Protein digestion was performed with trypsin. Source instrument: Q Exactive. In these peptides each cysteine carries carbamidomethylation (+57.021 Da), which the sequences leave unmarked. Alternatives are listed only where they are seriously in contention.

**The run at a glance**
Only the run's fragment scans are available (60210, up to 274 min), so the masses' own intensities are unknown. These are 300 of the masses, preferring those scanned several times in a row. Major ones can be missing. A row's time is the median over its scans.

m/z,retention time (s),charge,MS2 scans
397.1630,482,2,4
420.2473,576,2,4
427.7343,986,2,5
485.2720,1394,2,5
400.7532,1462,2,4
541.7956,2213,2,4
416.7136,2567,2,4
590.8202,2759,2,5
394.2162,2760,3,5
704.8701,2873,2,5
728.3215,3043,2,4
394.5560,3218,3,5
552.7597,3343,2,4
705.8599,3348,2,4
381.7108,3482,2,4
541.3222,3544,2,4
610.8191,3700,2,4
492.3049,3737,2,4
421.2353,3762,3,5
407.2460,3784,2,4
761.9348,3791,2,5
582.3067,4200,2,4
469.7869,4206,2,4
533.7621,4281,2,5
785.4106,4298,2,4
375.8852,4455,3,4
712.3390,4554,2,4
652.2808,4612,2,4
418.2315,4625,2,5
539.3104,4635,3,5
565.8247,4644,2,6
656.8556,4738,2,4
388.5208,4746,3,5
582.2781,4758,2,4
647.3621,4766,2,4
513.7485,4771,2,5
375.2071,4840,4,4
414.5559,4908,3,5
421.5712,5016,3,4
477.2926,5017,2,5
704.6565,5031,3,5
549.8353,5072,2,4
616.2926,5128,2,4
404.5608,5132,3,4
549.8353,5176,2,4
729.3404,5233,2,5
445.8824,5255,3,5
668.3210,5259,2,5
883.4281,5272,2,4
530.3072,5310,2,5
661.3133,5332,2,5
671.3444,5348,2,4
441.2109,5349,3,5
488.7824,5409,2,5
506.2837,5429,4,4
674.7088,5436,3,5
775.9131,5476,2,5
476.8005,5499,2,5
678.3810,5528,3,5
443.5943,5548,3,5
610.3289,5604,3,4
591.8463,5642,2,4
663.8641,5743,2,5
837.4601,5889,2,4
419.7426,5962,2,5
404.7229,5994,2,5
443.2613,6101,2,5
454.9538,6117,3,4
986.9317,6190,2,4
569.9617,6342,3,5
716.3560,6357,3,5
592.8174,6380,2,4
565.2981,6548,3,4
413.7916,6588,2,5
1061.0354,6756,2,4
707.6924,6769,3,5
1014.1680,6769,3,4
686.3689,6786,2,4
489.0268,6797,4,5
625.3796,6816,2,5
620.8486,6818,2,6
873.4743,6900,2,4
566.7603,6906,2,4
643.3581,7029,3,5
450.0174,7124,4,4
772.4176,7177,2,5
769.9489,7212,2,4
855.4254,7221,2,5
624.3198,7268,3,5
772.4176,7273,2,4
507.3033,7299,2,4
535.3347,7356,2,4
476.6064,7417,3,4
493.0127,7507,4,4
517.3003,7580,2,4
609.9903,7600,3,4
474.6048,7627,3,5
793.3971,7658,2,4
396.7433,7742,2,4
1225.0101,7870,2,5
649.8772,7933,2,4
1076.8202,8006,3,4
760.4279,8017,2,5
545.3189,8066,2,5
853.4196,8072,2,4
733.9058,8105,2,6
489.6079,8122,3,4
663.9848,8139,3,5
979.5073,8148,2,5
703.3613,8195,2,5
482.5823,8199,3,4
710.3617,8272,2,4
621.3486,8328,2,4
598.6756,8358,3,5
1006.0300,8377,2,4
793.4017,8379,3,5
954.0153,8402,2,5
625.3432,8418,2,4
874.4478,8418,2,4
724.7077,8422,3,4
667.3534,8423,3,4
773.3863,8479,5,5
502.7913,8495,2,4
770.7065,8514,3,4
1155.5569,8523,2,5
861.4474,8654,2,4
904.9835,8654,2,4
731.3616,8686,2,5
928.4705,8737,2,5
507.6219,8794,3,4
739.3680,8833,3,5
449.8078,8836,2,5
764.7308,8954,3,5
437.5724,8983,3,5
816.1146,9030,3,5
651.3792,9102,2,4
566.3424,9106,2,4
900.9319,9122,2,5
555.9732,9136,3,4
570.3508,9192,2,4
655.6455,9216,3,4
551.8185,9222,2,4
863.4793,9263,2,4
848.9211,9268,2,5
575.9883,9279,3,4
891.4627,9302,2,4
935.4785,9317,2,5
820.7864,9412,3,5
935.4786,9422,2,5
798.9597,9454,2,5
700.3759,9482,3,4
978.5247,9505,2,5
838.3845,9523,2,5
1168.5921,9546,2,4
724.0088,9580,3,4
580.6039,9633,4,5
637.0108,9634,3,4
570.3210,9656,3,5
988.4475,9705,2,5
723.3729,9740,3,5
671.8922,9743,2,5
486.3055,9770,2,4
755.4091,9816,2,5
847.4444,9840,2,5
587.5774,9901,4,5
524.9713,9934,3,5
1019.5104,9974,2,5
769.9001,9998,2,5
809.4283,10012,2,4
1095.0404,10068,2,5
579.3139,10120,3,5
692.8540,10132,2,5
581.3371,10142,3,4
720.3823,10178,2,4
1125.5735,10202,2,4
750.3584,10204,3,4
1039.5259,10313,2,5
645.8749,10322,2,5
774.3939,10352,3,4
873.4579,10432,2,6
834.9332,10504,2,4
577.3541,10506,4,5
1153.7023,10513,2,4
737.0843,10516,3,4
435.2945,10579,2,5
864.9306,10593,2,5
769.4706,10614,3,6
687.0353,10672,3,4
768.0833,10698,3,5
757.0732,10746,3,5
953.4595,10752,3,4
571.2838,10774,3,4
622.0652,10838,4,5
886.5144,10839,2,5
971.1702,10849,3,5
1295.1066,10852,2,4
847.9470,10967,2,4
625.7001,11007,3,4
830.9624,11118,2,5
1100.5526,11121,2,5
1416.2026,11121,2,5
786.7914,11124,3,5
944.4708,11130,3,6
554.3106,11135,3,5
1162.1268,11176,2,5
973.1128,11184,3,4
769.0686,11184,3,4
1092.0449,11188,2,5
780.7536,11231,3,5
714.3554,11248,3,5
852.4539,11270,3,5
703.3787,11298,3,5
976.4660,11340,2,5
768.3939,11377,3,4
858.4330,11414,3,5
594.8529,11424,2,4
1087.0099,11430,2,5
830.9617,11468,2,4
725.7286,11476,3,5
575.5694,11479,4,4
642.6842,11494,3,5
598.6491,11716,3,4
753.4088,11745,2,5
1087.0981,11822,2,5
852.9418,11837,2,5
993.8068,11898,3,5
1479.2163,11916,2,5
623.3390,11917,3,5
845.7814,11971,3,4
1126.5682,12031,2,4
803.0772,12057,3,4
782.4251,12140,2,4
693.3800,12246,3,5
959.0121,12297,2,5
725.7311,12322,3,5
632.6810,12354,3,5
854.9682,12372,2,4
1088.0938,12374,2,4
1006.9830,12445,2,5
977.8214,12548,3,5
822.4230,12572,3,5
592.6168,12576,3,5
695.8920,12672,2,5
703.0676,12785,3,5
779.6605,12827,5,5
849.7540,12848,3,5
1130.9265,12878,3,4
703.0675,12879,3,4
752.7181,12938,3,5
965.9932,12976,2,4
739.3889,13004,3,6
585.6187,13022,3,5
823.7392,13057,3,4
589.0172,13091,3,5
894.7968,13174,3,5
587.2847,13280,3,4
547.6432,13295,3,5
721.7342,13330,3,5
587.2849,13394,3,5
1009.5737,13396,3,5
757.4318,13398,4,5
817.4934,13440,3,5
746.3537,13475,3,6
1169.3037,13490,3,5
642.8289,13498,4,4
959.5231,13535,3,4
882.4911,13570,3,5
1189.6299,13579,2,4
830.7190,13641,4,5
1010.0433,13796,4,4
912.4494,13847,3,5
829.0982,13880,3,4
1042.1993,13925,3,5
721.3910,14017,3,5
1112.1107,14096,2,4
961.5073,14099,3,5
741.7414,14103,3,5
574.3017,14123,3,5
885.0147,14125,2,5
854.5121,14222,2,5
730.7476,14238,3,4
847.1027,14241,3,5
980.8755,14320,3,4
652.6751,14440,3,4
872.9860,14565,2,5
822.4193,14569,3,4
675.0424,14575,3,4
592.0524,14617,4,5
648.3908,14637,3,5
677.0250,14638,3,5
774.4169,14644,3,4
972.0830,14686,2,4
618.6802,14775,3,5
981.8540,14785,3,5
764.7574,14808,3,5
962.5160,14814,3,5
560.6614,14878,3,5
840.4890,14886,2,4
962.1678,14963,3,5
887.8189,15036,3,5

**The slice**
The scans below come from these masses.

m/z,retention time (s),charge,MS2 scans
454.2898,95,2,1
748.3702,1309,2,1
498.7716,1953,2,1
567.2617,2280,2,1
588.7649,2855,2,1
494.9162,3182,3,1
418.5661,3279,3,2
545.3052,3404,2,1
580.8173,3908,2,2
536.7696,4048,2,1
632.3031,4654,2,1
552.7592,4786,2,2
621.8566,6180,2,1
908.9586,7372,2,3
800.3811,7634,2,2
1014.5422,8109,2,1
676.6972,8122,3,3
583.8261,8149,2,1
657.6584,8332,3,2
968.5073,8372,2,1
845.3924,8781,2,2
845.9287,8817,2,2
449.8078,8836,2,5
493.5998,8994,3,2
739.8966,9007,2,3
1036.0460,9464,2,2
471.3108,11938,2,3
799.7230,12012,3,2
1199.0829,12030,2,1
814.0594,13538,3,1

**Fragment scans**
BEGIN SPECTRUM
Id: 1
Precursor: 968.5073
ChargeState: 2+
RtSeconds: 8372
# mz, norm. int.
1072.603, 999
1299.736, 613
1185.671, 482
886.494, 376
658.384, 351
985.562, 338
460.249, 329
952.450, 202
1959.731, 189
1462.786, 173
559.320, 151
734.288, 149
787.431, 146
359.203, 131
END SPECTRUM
Proposed sequence: LGTDSYNLSVVEVVTPSR
Assignment confidence: 99%
Runners-up: none close
Annotated peaks: {"359.203": "y3+", "460.249": "y4+", "559.320": "y5+", "658.384": "y6+", "787.431": "y7+", "886.494": "y8+", "985.562": "y9+", "1072.603": "y10+", "1185.671": "y11+", "1299.736": "y12+", "1462.786": "y13+", "734.288": "b7-NH3+"}

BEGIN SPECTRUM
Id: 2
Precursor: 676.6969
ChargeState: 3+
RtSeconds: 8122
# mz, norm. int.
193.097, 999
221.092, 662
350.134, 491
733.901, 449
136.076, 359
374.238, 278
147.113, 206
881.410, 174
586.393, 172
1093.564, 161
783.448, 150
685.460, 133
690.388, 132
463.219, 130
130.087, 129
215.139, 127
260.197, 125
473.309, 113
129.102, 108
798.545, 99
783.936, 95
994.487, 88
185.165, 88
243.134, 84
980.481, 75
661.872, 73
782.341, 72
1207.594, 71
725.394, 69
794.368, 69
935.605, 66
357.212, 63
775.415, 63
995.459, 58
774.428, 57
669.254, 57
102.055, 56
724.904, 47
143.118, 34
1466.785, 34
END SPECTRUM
Proposed sequence: GYELVSGGTDNHLVLVNLK
Assignment confidence: 99%
Runners-up: none close
Annotated peaks: {"147.113": "y1+", "260.197": "y2+", "374.238": "y3+", "473.309": "y4+", "586.393": "y5+", "685.460": "y6+", "798.545": "y7+", "935.605": "y8+", "661.872": "y12++", "690.388": "y13++", "1466.785": "y14+", "733.901": "y14++", "221.092": "b2+", "350.134": "b3+", "463.219": "b4+", "129.102": "y1-H2O+", "130.087": "y1-NH3+", "357.212": "y3-NH3+", "724.904": "y14-H2O++", "725.394": "y14-NH3++", "774.428": "y15-H2O++", "193.097": "a2+", "215.139": "int. EL-CO", "243.134": "int. EL", "102.055": "imm E", "136.076": "imm Y"}

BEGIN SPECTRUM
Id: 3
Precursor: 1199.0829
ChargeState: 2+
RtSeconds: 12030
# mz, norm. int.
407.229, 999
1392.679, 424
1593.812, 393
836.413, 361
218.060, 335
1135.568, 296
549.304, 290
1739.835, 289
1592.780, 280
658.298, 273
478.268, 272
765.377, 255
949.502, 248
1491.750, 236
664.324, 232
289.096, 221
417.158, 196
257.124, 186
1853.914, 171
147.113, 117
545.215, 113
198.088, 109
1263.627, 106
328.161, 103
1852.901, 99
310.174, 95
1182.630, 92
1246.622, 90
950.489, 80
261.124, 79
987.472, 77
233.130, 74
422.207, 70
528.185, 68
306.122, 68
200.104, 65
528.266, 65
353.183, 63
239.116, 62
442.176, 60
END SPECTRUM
Proposed sequence: GCAQQLFTVEQWLATDAAPYK
Assignment confidence: 99%
Runners-up: none close
Annotated peaks: {"147.113": "y1+", "310.174": "y2+", "407.229": "y3+", "478.268": "y4+", "549.304": "y5+", "664.324": "y6+", "765.377": "y7+", "836.413": "y8+", "949.502": "y9+", "1135.568": "y10+", "1263.627": "y11+", "1392.679": "y12+", "1491.750": "y13+", "1592.780": "y14+", "1739.835": "y15+", "218.060": "b2+", "289.096": "b3+", "417.158": "b4+", "545.215": "b5+", "658.298": "b6+", "1246.622": "y11-NH3+", "528.185": "b5-NH3+", "987.472": "b9-H2O+", "200.104": "int. AQ", "233.130": "int. PY-CO", "257.124": "int. QQ", "261.124": "int. PY", "328.161": "int. AQQ"}

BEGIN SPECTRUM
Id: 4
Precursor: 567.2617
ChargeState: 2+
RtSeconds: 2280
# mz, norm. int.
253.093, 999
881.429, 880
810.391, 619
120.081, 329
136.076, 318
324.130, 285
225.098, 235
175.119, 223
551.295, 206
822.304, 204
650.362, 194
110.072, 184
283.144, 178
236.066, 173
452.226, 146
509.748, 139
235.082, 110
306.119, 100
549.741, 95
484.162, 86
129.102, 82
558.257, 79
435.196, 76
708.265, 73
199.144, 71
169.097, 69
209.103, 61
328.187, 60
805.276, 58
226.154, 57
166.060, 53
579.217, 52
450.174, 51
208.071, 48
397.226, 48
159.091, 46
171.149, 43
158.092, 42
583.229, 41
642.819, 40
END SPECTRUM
Proposed sequence: DHACVVGGYR
Assignment confidence: 99%
Runners-up: none close
Annotated peaks: {"175.119": "y1+", "452.226": "y4+", "551.295": "y5+", "650.362": "y6+", "810.391": "y7+", "881.429": "y8+", "509.748": "y9++", "253.093": "b2+", "324.130": "b3+", "484.162": "b4+", "583.229": "b5+", "158.092": "y1-NH3+", "435.196": "y4-NH3+", "235.082": "b2-H2O+", "306.119": "b3-H2O+", "225.098": "a2+", "558.257": "precursor-H2O++", "171.149": "int. VV-CO", "199.144": "int. VV", "209.103": "int. HA", "110.072": "imm H", "136.076": "imm Y"}

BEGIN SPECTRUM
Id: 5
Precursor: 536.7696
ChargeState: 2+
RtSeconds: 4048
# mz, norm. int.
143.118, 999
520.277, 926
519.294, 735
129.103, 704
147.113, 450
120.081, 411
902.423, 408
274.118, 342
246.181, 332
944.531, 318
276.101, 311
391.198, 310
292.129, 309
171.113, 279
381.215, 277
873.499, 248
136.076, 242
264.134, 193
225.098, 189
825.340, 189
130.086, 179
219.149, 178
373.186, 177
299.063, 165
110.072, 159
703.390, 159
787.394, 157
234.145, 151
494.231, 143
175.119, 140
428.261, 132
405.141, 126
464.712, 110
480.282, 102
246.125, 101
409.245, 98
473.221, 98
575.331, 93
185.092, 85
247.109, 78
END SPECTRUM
Proposed sequence: AVDGSYVFSK
Assignment confidence: 99%
Runners-up: none close
Annotated peaks: {"147.113": "y1+", "234.145": "y2+", "381.215": "y3+", "480.282": "y4+", "787.394": "y7+", "902.423": "y8+", "171.113": "b2+", "129.103": "y1-H2O+", "130.086": "y1-NH3+", "143.118": "a2+", "120.081": "imm F", "136.076": "imm Y"}

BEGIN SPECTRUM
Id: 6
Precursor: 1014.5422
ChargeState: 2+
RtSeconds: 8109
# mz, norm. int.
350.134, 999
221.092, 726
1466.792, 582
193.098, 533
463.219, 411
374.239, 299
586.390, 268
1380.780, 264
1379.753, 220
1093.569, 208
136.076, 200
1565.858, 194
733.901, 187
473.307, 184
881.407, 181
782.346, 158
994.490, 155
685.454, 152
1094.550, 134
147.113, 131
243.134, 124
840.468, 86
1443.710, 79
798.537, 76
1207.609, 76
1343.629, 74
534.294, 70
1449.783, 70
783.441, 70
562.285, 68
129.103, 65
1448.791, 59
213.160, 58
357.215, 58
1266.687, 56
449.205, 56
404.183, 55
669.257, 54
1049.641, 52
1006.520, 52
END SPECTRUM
Same neutral mass as scan 2, at another charge and at about the same time. Shared peaks include that scan's y1+, y3+, y4+, y5+, y6+, y7+, y14+ and y14++.
Proposed sequence: GYELVSGGTDNHLVLVNLK
Assignment confidence: 99%
Runners-up: none close
Annotated peaks: {"147.113": "y1+", "374.239": "y3+", "473.307": "y4+", "586.390": "y5+", "685.454": "y6+", "798.537": "y7+", "1049.641": "y9+", "1379.753": "y13+", "1466.792": "y14+", "733.901": "y14++", "1565.858": "y15+", "783.441": "y15++", "221.092": "b2+", "350.134": "b3+", "463.219": "b4+", "562.285": "b5+", "1343.629": "b13+", "129.103": "y1-H2O+", "357.215": "y3-NH3+", "1448.791": "y14-H2O+", "1449.783": "y14-NH3+", "193.098": "a2+", "534.294": "a5+", "213.160": "int. LV", "243.134": "int. EL", "136.076": "imm Y"}

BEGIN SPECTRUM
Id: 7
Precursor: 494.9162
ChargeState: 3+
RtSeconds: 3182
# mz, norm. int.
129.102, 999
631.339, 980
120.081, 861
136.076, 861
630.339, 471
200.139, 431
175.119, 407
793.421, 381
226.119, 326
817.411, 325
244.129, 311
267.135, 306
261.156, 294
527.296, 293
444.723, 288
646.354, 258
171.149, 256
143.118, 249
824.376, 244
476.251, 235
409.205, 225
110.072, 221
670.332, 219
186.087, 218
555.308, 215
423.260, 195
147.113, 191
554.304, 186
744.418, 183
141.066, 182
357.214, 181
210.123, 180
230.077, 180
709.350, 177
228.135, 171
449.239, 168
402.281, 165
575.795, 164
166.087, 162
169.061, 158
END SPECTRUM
Proposed sequence: ANFNDKFDEVRK
Assignment confidence: 99%
Runners-up: none close
Annotated peaks: {"147.113": "y1+", "402.281": "y3+", "646.354": "y5+", "793.421": "y6+", "575.795": "y9++", "186.087": "b2+", "129.102": "y1-H2O+", "169.061": "b2-NH3+", "120.081": "imm F"}

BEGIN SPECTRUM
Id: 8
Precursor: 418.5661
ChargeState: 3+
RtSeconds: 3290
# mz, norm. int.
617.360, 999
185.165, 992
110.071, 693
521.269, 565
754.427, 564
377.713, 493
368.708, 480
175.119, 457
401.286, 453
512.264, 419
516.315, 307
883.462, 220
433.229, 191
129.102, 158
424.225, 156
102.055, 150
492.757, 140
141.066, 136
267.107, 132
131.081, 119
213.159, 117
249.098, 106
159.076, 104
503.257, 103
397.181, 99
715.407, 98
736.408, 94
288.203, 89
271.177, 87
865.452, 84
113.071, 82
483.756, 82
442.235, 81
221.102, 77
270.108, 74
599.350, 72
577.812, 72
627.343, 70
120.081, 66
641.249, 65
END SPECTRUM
Proposed sequence: VIGTEHTDILR
Assignment confidence: 99%
Runners-up: none close
Annotated peaks: {"175.119": "y1+", "288.203": "y2+", "401.286": "y3+", "516.315": "y4+", "617.360": "y5+", "754.427": "y6+", "377.713": "y6++", "883.462": "y7+", "442.235": "y7++", "492.757": "y8++", "521.269": "y9++", "577.812": "y10++", "213.159": "b2+", "271.177": "y2-NH3+", "599.350": "y5-H2O+", "736.408": "y6-H2O+", "368.708": "y6-H2O++", "865.452": "y7-H2O+", "433.229": "y7-H2O++", "512.264": "y9-H2O++", "185.165": "a2+", "627.343": "precursor++", "131.081": "int. GT-CO", "141.066": "int. GT-H2O", "159.076": "int. GT", "249.098": "int. EH-H2O", "267.107": "int. EH", "102.055": "imm E", "110.071": "imm H"}

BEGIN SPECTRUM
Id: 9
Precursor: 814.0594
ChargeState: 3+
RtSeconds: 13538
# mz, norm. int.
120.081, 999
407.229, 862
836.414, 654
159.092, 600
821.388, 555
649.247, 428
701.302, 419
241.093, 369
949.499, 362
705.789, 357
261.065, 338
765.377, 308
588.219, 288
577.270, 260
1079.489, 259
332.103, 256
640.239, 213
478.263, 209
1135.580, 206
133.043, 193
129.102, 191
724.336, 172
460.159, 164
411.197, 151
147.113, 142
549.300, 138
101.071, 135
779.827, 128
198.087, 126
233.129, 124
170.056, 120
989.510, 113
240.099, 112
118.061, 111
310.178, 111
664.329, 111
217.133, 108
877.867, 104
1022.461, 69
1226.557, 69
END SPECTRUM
Relative to scan 3, the neutral mass is about 43.01 Da heavier. Shared peaks include that scan's y3+, y4+, y5+, y6+, y7+, y8+, y9+ and y10+. Moved by the same mass: scan 3's b2+ to 261.065, b3+ to 332.103, b4+ to 460.159, b5+ to 588.219, b6+ to 701.302.
Proposed sequence: [Carbamyl]-GCAQQLFTVEQWLATDAAPYK
Assignment confidence: 90%
Runners-up: none close
Annotated peaks: {"147.113": "y1+", "310.178": "y2+", "407.229": "y3+", "478.263": "y4+", "549.300": "y5+", "664.329": "y6+", "765.377": "y7+", "836.414": "y8+", "949.499": "y9+", "1135.580": "y10+", "261.065": "b2+", "332.103": "b3+", "460.159": "b4+", "588.219": "b5+", "701.302": "b6+", "129.102": "y1-H2O+", "101.071": "imm Q", "120.081": "imm F", "133.043": "imm C(cam)", "159.092": "imm W"}

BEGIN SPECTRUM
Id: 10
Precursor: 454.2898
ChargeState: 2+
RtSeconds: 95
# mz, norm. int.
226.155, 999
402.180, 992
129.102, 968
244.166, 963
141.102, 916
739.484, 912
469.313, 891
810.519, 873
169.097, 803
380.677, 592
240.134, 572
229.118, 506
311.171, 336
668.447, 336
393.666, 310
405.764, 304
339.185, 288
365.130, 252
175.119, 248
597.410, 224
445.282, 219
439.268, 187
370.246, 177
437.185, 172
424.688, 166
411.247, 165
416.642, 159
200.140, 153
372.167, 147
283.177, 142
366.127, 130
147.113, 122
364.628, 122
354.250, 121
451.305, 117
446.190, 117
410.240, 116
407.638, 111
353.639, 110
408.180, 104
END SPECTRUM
Proposed sequence: AAAPKPKPK
Assignment confidence: 75%
Runners-up: AAPAKPKPK (confidence 20%)
Annotated peaks (top candidate): {"147.113": "y1+", "244.166": "y2+", "469.313": "y4+", "597.410": "y5+", "311.171": "b4+", "439.268": "b5+", "129.102": "y1-H2O+", "226.155": "y2-H2O+", "354.250": "y3-H2O+", "451.305": "y4-H2O+", "283.177": "a4+", "445.282": "precursor-H2O++"}

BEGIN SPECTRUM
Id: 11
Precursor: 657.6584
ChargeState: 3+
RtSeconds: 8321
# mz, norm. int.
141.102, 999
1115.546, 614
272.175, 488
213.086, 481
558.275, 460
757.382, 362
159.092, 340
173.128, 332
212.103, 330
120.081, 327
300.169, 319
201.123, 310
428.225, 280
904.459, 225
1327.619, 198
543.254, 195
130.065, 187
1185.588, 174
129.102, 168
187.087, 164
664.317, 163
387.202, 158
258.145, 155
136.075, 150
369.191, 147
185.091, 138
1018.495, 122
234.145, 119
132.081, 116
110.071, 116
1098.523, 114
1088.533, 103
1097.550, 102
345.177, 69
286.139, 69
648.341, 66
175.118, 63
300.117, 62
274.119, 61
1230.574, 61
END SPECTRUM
Proposed sequence: IWSLGSPDPNFTLDGHSK
Assignment confidence: 99%
Runners-up: none close
Annotated peaks: {"234.145": "y2+", "428.225": "y4+", "543.254": "y5+", "757.382": "y7+", "904.459": "y8+", "1018.495": "y9+", "1115.546": "y10+", "558.275": "y10++", "1230.574": "y11+", "1327.619": "y12+", "664.317": "y12++", "300.169": "b2+", "387.202": "b3+", "129.102": "y1-H2O+", "1098.523": "y10-NH3+", "369.191": "b3-H2O+", "272.175": "a2+", "173.128": "int. SL-CO", "185.091": "int. SP", "201.123": "int. SL", "212.103": "int. PN", "213.086": "int. PD", "258.145": "int. SLG", "274.119": "int. WS", "286.139": "int. LDG", "300.117": "int. SPD", "345.177": "int. SLGS", "110.071": "imm H", "120.081": "imm F", "159.092": "imm W"}

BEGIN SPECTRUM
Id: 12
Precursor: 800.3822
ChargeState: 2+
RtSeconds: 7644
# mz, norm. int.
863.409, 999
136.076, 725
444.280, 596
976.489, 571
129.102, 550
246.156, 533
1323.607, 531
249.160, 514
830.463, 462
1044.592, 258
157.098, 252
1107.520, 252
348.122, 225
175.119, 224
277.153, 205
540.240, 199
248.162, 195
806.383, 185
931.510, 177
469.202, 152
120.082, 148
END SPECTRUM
Proposed sequence: IYSEMIGNVMTDAR
Assignment confidence: 99%
Runners-up: none close
Annotated peaks: {"175.119": "y1+", "246.156": "y2+", "806.383": "y7+", "863.409": "y8+", "976.489": "y9+", "1107.520": "y10+", "1323.607": "y12+", "277.153": "b2+", "249.160": "a2+", "348.122": "int. SEM", "136.076": "imm Y"}

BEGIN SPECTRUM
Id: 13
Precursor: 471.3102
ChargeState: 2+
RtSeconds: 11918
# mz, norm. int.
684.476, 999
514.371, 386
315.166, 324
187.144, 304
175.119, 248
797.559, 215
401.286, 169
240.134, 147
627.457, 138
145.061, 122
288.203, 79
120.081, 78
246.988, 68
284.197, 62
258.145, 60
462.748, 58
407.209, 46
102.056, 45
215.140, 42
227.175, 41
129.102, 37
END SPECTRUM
Proposed sequence: [Carbamyl]-TLGLLLLR
Assignment confidence: 90%
Runners-up: none close
Annotated peaks: {"175.119": "y1+", "288.203": "y2+", "401.286": "y3+", "514.371": "y4+", "627.457": "y5+", "684.476": "y6+", "797.559": "y7+", "145.061": "b1+", "258.145": "b2+", "315.166": "b3+", "240.134": "b2-H2O+", "227.175": "int. LL", "284.197": "int. LGL"}

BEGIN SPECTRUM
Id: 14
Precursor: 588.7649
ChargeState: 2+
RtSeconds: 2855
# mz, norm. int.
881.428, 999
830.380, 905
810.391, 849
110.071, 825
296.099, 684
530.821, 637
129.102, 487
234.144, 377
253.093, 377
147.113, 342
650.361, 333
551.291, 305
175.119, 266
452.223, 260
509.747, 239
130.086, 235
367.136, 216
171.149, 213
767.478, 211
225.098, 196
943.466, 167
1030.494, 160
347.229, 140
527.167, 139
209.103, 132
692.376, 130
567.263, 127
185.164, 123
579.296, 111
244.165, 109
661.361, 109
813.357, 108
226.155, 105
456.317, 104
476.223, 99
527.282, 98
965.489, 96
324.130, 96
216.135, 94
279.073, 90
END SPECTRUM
Relative to scan 4, this peptide measures about 43.01 Da heavier. The peaks in common include that scan's y1+, y4+, y5+, y6+, y7+, y8+ and y9++. Moved by the same mass: scan 4's b2+ to 296.099, b3+ to 367.136, b4+ to 527.167.
Proposed sequence: [Carbamyl]-DHACVVGGYR
Assignment confidence: 85%
Runners-up: something else (confidence 15%)
Annotated peaks: {"175.119": "y1+", "452.223": "y4+", "551.291": "y5+", "650.361": "y6+", "810.391": "y7+", "881.428": "y8+", "509.747": "y9++", "296.099": "b2+", "367.136": "b3+", "527.167": "b4+", "209.103": "int. HA", "110.071": "imm H"}

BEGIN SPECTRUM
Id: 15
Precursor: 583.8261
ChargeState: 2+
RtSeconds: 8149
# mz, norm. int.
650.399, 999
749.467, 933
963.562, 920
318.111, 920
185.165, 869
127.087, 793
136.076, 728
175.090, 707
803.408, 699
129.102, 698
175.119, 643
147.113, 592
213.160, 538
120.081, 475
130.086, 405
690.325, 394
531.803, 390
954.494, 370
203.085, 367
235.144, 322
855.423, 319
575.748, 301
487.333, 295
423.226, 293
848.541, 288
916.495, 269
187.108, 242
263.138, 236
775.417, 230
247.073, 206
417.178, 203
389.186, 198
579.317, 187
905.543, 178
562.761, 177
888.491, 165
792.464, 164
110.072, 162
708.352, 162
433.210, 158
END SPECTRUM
Proposed sequence: IVVFEGVFEK
Assignment confidence: 99%
Runners-up: none close
Annotated peaks: {"147.113": "y1+", "423.226": "y3+", "579.317": "y5+", "708.352": "y6+", "855.423": "y7+", "954.494": "y8+", "213.160": "b2+", "129.102": "y1-H2O+", "130.086": "y1-NH3+", "185.165": "a2+", "433.210": "int. VFEG", "120.081": "imm F"}

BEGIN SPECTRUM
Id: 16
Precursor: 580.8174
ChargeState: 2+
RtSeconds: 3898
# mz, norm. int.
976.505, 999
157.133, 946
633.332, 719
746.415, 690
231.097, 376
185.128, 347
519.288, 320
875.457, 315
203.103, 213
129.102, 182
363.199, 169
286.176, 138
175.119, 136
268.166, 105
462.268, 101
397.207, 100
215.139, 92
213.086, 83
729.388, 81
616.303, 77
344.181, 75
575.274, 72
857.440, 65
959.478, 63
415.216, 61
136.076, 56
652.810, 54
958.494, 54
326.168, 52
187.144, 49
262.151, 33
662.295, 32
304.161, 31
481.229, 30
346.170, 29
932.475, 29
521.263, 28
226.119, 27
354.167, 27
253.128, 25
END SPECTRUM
Proposed sequence: AITELNGVTSR
Assignment confidence: 99%
Runners-up: none close
Annotated peaks: {"175.119": "y1+", "262.151": "y2+", "363.199": "y3+", "462.268": "y4+", "519.288": "y5+", "633.332": "y6+", "746.415": "y7+", "875.457": "y8+", "976.505": "y9+", "185.128": "b2+", "286.176": "b3+", "415.216": "b4+", "346.170": "y3-NH3+", "616.303": "y6-NH3+", "729.388": "y7-NH3+", "857.440": "y8-H2O+", "958.494": "y9-H2O+", "959.478": "y9-NH3+", "268.166": "b3-H2O+", "397.207": "b4-H2O+", "157.133": "a2+", "187.144": "int. IT-CO", "203.103": "int. TE-CO", "213.086": "int. TE-H2O", "215.139": "int. IT", "231.097": "int. TE", "326.168": "int. ITE-H2O", "344.181": "int. ITE"}

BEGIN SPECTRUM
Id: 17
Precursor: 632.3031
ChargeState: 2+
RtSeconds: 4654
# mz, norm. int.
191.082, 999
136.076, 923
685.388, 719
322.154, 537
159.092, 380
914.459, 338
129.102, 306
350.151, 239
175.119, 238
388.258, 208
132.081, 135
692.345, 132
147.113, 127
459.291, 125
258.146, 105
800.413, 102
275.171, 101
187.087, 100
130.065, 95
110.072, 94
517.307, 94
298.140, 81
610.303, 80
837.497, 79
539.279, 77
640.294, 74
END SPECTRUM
Proposed sequence: YWNDPEALQK
Assignment confidence: 99%
Runners-up: none close
Annotated peaks: {"147.113": "y1+", "275.171": "y2+", "388.258": "y3+", "459.291": "y4+", "685.388": "y6+", "800.413": "y7+", "914.459": "y8+", "350.151": "b2+", "129.102": "y1-H2O+", "258.146": "y2-NH3+", "322.154": "a2+", "298.140": "int. PEA", "539.279": "int. PEALQ", "136.076": "imm Y", "159.092": "imm W"}

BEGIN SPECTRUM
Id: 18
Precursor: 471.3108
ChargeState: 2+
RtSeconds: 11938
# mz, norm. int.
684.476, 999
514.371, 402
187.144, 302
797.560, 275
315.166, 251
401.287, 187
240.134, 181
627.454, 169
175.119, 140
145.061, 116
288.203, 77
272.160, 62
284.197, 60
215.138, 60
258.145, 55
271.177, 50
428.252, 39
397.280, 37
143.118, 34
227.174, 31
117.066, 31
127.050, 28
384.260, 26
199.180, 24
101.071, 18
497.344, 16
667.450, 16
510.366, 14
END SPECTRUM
The same precursor as scan 13 and at about the same time. The peaks in common include that scan's b3+, y1+, y2+, y3+, y4+, y5+, y6+ and y7+.
Proposed sequence: [Carbamyl]-TLGLLLLR
Assignment confidence: 90%
Runners-up: none close
Annotated peaks: {"175.119": "y1+", "288.203": "y2+", "401.287": "y3+", "514.371": "y4+", "627.454": "y5+", "684.476": "y6+", "797.560": "y7+", "145.061": "b1+", "258.145": "b2+", "315.166": "b3+", "428.252": "b4+", "271.177": "y2-NH3+", "384.260": "y3-NH3+", "497.344": "y4-NH3+", "667.450": "y6-NH3+", "240.134": "b2-H2O+", "117.066": "a1+", "199.180": "int. LL-CO", "227.174": "int. LL", "284.197": "int. LGL", "397.280": "int. LGLL"}

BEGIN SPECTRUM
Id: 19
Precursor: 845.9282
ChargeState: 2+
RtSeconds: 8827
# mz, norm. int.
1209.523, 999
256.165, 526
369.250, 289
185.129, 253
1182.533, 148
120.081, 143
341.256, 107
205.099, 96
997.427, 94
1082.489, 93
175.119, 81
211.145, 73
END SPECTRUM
Proposed sequence: LAALLPDMDQETFAR
Assignment confidence: 90%
Runners-up: none close
Annotated peaks: {"175.119": "y1+", "1209.523": "y10+", "185.129": "b2+", "256.165": "b3+", "369.250": "b4+", "341.256": "a4+", "211.145": "int. LP", "120.081": "imm F"}

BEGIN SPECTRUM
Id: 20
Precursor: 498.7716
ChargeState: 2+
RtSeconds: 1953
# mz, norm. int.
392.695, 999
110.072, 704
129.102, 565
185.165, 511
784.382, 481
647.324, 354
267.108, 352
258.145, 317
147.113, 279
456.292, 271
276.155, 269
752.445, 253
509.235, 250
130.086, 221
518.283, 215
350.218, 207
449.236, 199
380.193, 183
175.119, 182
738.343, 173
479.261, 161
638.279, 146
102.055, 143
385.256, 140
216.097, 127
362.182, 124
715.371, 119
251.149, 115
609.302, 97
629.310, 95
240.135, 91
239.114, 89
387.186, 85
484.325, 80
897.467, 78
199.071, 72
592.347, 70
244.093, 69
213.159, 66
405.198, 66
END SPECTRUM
Proposed sequence: VLHEIEEK
Assignment confidence: 99%
Runners-up: none close
Annotated peaks: {"147.113": "y1+", "276.155": "y2+", "405.198": "y3+", "518.283": "y4+", "647.324": "y5+", "784.382": "y6+", "392.695": "y6++", "897.467": "y7+", "449.236": "y7++", "213.159": "b2+", "350.218": "b3+", "479.261": "b4+", "240.135": "b4++", "592.347": "b5+", "129.102": "y1-H2O+", "130.086": "y1-NH3+", "258.145": "y2-H2O+", "387.186": "y3-H2O+", "629.310": "y5-H2O+", "185.165": "a2+", "239.114": "int. HE-CO", "251.149": "int. LH", "267.108": "int. HE", "362.182": "int. LHE-H2O", "380.193": "int. LHE", "509.235": "int. HEIE", "102.055": "imm E", "110.072": "imm H"}

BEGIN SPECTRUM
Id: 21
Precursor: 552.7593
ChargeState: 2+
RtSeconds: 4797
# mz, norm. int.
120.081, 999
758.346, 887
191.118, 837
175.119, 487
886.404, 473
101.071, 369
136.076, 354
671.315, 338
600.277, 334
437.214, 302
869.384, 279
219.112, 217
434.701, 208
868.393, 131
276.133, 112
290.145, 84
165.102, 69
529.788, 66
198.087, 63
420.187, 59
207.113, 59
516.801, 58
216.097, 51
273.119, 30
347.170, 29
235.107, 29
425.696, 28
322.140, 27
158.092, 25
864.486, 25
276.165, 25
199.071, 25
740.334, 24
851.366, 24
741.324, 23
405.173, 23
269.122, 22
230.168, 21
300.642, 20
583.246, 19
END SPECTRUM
Proposed sequence: AFQSAYFN[Deamidated]R
Assignment confidence: 99%
Runners-up: none close
Annotated peaks: {"175.119": "y1+", "290.145": "y2+", "437.214": "y3+", "600.277": "y4+", "300.642": "y4++", "671.315": "y5+", "758.346": "y6+", "886.404": "y7+", "219.112": "b2+", "347.170": "b3+", "158.092": "y1-NH3+", "273.119": "y2-NH3+", "420.187": "y3-NH3+", "583.246": "y4-NH3+", "740.334": "y6-H2O+", "741.324": "y6-NH3+", "868.393": "y7-H2O+", "869.384": "y7-NH3+", "434.701": "y7-H2O++", "191.118": "a2+", "198.087": "int. QS-H2O", "207.113": "int. AY-CO", "216.097": "int. QS", "235.107": "int. AY", "276.133": "int. FQ", "322.140": "int. SAY", "101.071": "imm Q", "120.081": "imm F", "136.076": "imm Y"}

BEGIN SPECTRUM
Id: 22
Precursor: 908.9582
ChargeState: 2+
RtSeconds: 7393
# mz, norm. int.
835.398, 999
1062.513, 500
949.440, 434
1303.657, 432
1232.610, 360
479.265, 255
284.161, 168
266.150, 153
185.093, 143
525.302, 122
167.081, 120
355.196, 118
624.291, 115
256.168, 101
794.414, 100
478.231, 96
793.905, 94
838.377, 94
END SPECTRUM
Proposed sequence: ETPSVAGIINPGSDGFQK
Assignment confidence: 90%
Runners-up: none close
Annotated peaks: {"479.265": "y4+", "835.398": "y8+", "949.440": "y9+", "1062.513": "y10+", "1232.610": "y12+", "1303.657": "y13+", "793.905": "y16++", "624.291": "b7-H2O+", "167.081": "int. PS-H2O", "185.093": "int. PS", "266.150": "int. PSV-H2O", "284.161": "int. PSV", "355.196": "int. PSVA", "525.302": "int. PSVAGI", "794.414": "y16++ isotope"}

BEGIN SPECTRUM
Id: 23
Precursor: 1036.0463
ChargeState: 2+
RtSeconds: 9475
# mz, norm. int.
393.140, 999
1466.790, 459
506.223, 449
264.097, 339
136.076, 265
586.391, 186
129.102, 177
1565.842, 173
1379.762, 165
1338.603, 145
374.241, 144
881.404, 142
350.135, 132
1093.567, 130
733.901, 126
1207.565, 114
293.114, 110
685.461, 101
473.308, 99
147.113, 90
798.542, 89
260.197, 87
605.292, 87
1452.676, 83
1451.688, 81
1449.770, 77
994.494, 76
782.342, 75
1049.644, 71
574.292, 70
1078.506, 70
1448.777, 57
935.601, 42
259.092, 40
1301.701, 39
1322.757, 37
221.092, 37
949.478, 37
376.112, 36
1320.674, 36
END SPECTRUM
Against scan 6, the neutral mass is about 43.01 Da heavier. The peaks in common include that scan's y4+, y5+, y6+, y7+, y9+, y13+, y14+ and y14++. Moved by the same mass: scan 6's b2+ to 264.097, b3+ to 393.140, b4+ to 506.223, b5+ to 605.292.
Proposed sequence: [Carbamyl]-GYELVSGGTDNHLVLVNLK
Assignment confidence: 90%
Runners-up: none close
Annotated peaks: {"147.113": "y1+", "260.197": "y2+", "374.241": "y3+", "473.308": "y4+", "586.391": "y5+", "685.461": "y6+", "798.542": "y7+", "935.601": "y8+", "1049.644": "y9+", "1379.762": "y13+", "1466.790": "y14+", "733.901": "y14++", "264.097": "b2+", "393.140": "b3+", "506.223": "b4+", "605.292": "b5+", "129.102": "y1-H2O+", "1448.777": "y14-H2O+", "1449.770": "y14-NH3+", "293.114": "int. YE", "136.076": "imm Y"}

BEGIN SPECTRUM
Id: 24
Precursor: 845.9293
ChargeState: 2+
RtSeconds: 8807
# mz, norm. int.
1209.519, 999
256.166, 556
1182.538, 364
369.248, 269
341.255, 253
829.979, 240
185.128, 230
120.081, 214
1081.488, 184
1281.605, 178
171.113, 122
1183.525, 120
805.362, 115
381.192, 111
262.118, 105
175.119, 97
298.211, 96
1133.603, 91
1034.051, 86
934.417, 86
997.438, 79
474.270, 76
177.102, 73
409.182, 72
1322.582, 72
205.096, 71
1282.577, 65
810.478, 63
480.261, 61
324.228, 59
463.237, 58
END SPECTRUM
Same precursor as scan 19 and at about the same time. Shared peaks include that scan's b2+, b3+, b4+, y1+ and y10+.
Proposed sequence: LAALLPDMDQETFAR
Assignment confidence: 90%
Runners-up: none close
Annotated peaks: {"175.119": "y1+", "997.438": "y8+", "1209.519": "y10+", "185.128": "b2+", "256.166": "b3+", "369.248": "b4+", "1281.605": "b12-NH3+", "341.255": "a4+", "298.211": "int. ALL", "324.228": "int. LLP", "120.081": "imm F"}

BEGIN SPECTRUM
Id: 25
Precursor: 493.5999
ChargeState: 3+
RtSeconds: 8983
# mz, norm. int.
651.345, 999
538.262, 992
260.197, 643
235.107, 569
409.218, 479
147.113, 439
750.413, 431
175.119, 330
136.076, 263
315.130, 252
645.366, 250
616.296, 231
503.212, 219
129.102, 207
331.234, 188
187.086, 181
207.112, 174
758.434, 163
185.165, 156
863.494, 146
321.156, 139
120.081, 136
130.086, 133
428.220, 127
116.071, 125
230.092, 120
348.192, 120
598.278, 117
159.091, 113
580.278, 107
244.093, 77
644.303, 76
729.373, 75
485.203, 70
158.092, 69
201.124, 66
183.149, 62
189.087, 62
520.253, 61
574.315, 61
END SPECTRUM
Proposed sequence: STNEALLVIEAYR
Assignment confidence: 99%
Runners-up: none close
Annotated peaks: {"175.119": "y1+", "409.218": "y3+", "538.262": "y4+", "651.345": "y5+", "750.413": "y6+", "863.494": "y7+", "189.087": "b2+", "503.212": "b5+", "616.296": "b6+", "729.373": "b7+", "158.092": "y1-NH3+", "321.156": "y2-NH3+", "520.253": "y4-H2O+", "485.203": "b5-H2O+", "598.278": "b6-H2O+", "207.112": "int. AY-CO", "235.107": "int. AY", "244.093": "int. NE", "315.130": "int. NEA", "136.076": "imm Y"}

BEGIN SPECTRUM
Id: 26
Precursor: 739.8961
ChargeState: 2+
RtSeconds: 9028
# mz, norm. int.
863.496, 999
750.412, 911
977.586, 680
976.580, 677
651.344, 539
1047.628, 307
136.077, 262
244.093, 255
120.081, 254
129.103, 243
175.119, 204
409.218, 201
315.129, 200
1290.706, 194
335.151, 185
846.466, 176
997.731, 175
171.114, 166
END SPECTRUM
The same neutral mass as scan 25, at another charge. The peaks in common include scan 25's y1+, y3+, y5+, y6+ and y7+.
Proposed sequence: STNEALLVIEAYR
Assignment confidence: 99%
Runners-up: none close
Annotated peaks: {"175.119": "y1+", "409.218": "y3+", "651.344": "y5+", "750.412": "y6+", "863.496": "y7+", "976.580": "y8+", "1290.706": "y11+", "846.466": "y7-NH3+", "244.093": "int. NE", "315.129": "int. NEA", "136.077": "imm Y", "977.586": "y8+ isotope"}

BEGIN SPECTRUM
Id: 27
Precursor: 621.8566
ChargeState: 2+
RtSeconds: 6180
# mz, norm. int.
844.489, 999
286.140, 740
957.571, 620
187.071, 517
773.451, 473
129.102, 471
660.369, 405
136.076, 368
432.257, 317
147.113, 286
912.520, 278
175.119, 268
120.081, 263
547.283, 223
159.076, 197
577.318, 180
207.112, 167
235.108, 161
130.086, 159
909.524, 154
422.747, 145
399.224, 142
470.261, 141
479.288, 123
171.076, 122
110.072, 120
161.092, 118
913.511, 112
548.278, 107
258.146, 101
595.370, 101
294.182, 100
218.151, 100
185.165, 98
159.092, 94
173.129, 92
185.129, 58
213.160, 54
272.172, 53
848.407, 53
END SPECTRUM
Proposed sequence: AVDLAQWRKR
Assignment confidence: 65%
Runners-up: something else (confidence 35%)
Annotated peaks: {"175.119": "y1+", "773.451": "y5+", "844.489": "y6+", "422.747": "y6++", "957.571": "y7+", "479.288": "y7++", "286.140": "b3+", "399.224": "b4+", "470.261": "b5+", "258.146": "a3+", "185.129": "int. LA", "159.092": "imm W"}

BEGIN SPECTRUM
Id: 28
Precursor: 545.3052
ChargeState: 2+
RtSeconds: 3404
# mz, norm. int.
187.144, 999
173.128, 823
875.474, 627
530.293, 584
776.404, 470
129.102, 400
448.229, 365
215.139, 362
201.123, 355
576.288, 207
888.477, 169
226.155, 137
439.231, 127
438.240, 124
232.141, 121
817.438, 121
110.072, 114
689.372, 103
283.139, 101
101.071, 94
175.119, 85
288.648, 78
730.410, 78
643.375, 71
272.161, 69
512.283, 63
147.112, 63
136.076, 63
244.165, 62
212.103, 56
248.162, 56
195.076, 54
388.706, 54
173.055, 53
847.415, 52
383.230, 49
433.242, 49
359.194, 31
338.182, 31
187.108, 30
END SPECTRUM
Proposed sequence: TIVSIHTYR
Assignment confidence: 99%
Runners-up: none close
Annotated peaks: {"175.119": "y1+", "338.182": "y2+", "439.231": "y3+", "576.288": "y4+", "288.648": "y4++", "689.372": "y5+", "776.404": "y6+", "388.706": "y6++", "875.474": "y7+", "438.240": "y7++", "215.139": "b2+", "383.230": "b4-H2O+", "187.144": "a2+", "173.128": "int. SI-CO", "187.108": "int. VS", "201.123": "int. SI", "110.072": "imm H", "136.076": "imm Y"}

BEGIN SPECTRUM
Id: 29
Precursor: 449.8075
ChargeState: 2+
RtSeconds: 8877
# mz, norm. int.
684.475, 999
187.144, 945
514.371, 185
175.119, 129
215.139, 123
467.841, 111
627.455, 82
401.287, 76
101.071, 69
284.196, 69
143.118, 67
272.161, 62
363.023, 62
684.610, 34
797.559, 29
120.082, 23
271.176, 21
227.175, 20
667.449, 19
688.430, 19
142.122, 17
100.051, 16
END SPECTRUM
Against scan 13, this peptide measures about 43.01 Da lighter. Recurring here: that scan's y1+, y3+, y4+, y5+, y6+ and y7+. Moved by the same mass: that scan's b2+ to 215.139, b3+ to 272.161.
Proposed sequence: TLGLLLLR
Assignment confidence: 99%
Runners-up: none close
Annotated peaks: {"175.119": "y1+", "401.287": "y3+", "514.371": "y4+", "627.455": "y5+", "684.475": "y6+", "797.559": "y7+", "215.139": "b2+", "272.161": "b3+", "271.176": "y2-NH3+", "667.449": "y6-NH3+", "187.144": "a2+", "227.175": "int. LL", "284.196": "int. LGL"}

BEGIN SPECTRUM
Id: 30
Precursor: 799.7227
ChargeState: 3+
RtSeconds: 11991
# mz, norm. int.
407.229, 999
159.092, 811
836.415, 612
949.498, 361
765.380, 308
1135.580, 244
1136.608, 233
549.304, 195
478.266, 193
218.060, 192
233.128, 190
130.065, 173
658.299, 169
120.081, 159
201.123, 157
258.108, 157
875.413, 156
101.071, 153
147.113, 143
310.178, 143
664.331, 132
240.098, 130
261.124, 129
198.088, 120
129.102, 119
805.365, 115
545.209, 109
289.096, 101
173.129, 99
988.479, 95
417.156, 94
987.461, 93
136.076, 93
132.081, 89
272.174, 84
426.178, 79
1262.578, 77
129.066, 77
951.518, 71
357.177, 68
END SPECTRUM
Same neutral mass as scan 3, in a different charge state. Shared peaks include that scan's y3+, y4+, y5+, y6+, y7+, y8+, y9+ and y10+.
Proposed sequence: GCAQQLFTVEQWLATDAAPYK
Assignment confidence: 99%
Runners-up: none close
Annotated peaks: {"147.113": "y1+", "310.178": "y2+", "407.229": "y3+", "478.266": "y4+", "549.304": "y5+", "664.331": "y6+", "765.380": "y7+", "836.415": "y8+", "949.498": "y9+", "1135.580": "y10+", "218.060": "b2+", "289.096": "b3+", "417.156": "b4+", "545.209": "b5+", "658.299": "b6+", "805.365": "b7+", "1262.578": "b11+", "129.102": "y1-H2O+", "987.461": "b9-H2O+", "173.129": "int. TV-CO", "201.123": "int. TV", "233.128": "int. PY-CO", "240.098": "int. EQ-H2O", "258.108": "int. EQ", "261.124": "int. PY", "357.177": "int. VEQ", "101.071": "imm Q", "120.081": "imm F", "136.076": "imm Y", "159.092": "imm W"}

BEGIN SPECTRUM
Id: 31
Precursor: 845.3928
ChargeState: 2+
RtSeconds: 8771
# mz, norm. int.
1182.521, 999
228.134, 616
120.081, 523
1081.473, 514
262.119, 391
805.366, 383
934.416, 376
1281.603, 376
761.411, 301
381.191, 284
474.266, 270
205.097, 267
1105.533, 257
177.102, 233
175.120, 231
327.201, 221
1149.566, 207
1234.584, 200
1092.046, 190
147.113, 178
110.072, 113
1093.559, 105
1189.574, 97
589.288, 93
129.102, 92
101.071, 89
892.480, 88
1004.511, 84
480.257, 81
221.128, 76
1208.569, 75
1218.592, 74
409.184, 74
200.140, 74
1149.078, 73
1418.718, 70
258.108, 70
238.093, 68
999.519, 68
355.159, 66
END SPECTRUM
Proposed sequence: GFGFVTFESEDAVER
Assignment confidence: 99%
Runners-up: none close
Annotated peaks: {"175.120": "y1+", "474.266": "y4+", "589.288": "y5+", "805.366": "y7+", "934.416": "y8+", "1081.473": "y9+", "1182.521": "y10+", "1281.603": "y11+", "205.097": "b2+", "262.119": "b3+", "409.184": "b4+", "177.102": "a2+", "381.191": "a4+", "120.081": "imm F"}

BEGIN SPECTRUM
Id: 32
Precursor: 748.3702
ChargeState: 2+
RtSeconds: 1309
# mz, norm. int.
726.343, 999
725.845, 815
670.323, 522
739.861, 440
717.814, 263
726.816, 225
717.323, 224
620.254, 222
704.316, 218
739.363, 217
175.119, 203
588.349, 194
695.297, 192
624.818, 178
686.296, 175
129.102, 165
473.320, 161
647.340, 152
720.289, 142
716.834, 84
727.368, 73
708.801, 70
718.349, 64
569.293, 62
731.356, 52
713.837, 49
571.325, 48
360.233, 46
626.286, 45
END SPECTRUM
Proposed sequence: no confident match

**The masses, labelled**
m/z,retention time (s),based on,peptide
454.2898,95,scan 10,AAAPKPKPK (uncertain)
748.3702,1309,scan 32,not assigned
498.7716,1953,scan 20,VLHEIEEK
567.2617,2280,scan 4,DHACVVGGYR
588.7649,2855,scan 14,[Carbamyl]-DHACVVGGYR
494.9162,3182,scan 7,ANFNDKFDEVRK
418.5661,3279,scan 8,VIGTEHTDILR
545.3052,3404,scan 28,TIVSIHTYR
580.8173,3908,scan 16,AITELNGVTSR
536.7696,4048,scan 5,AVDGSYVFSK
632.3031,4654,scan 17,YWNDPEALQK
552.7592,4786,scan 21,AFQSAYFN[Deamidated]R
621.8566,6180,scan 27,AVDLAQWRKR (uncertain)
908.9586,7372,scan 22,ETPSVAGIINPGSDGFQK
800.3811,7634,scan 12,IYSEMIGNVMTDAR
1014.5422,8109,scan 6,GYELVSGGTDNHLVLVNLK
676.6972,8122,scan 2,GYELVSGGTDNHLVLVNLK
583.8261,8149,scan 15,IVVFEGVFEK
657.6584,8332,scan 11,IWSLGSPDPNFTLDGHSK
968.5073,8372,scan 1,LGTDSYNLSVVEVVTPSR
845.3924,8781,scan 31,GFGFVTFESEDAVER
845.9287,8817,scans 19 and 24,LAALLPDMDQETFAR
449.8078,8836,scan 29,TLGLLLLR
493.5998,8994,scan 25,STNEALLVIEAYR
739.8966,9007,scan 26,STNEALLVIEAYR
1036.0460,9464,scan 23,[Carbamyl]-GYELVSGGTDNHLVLVNLK
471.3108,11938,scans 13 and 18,[Carbamyl]-TLGLLLLR
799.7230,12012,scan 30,GCAQQLFTVEQWLATDAAPYK
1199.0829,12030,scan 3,GCAQQLFTVEQWLATDAAPYK
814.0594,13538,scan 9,[Carbamyl]-GCAQQLFTVEQWLATDAAPYK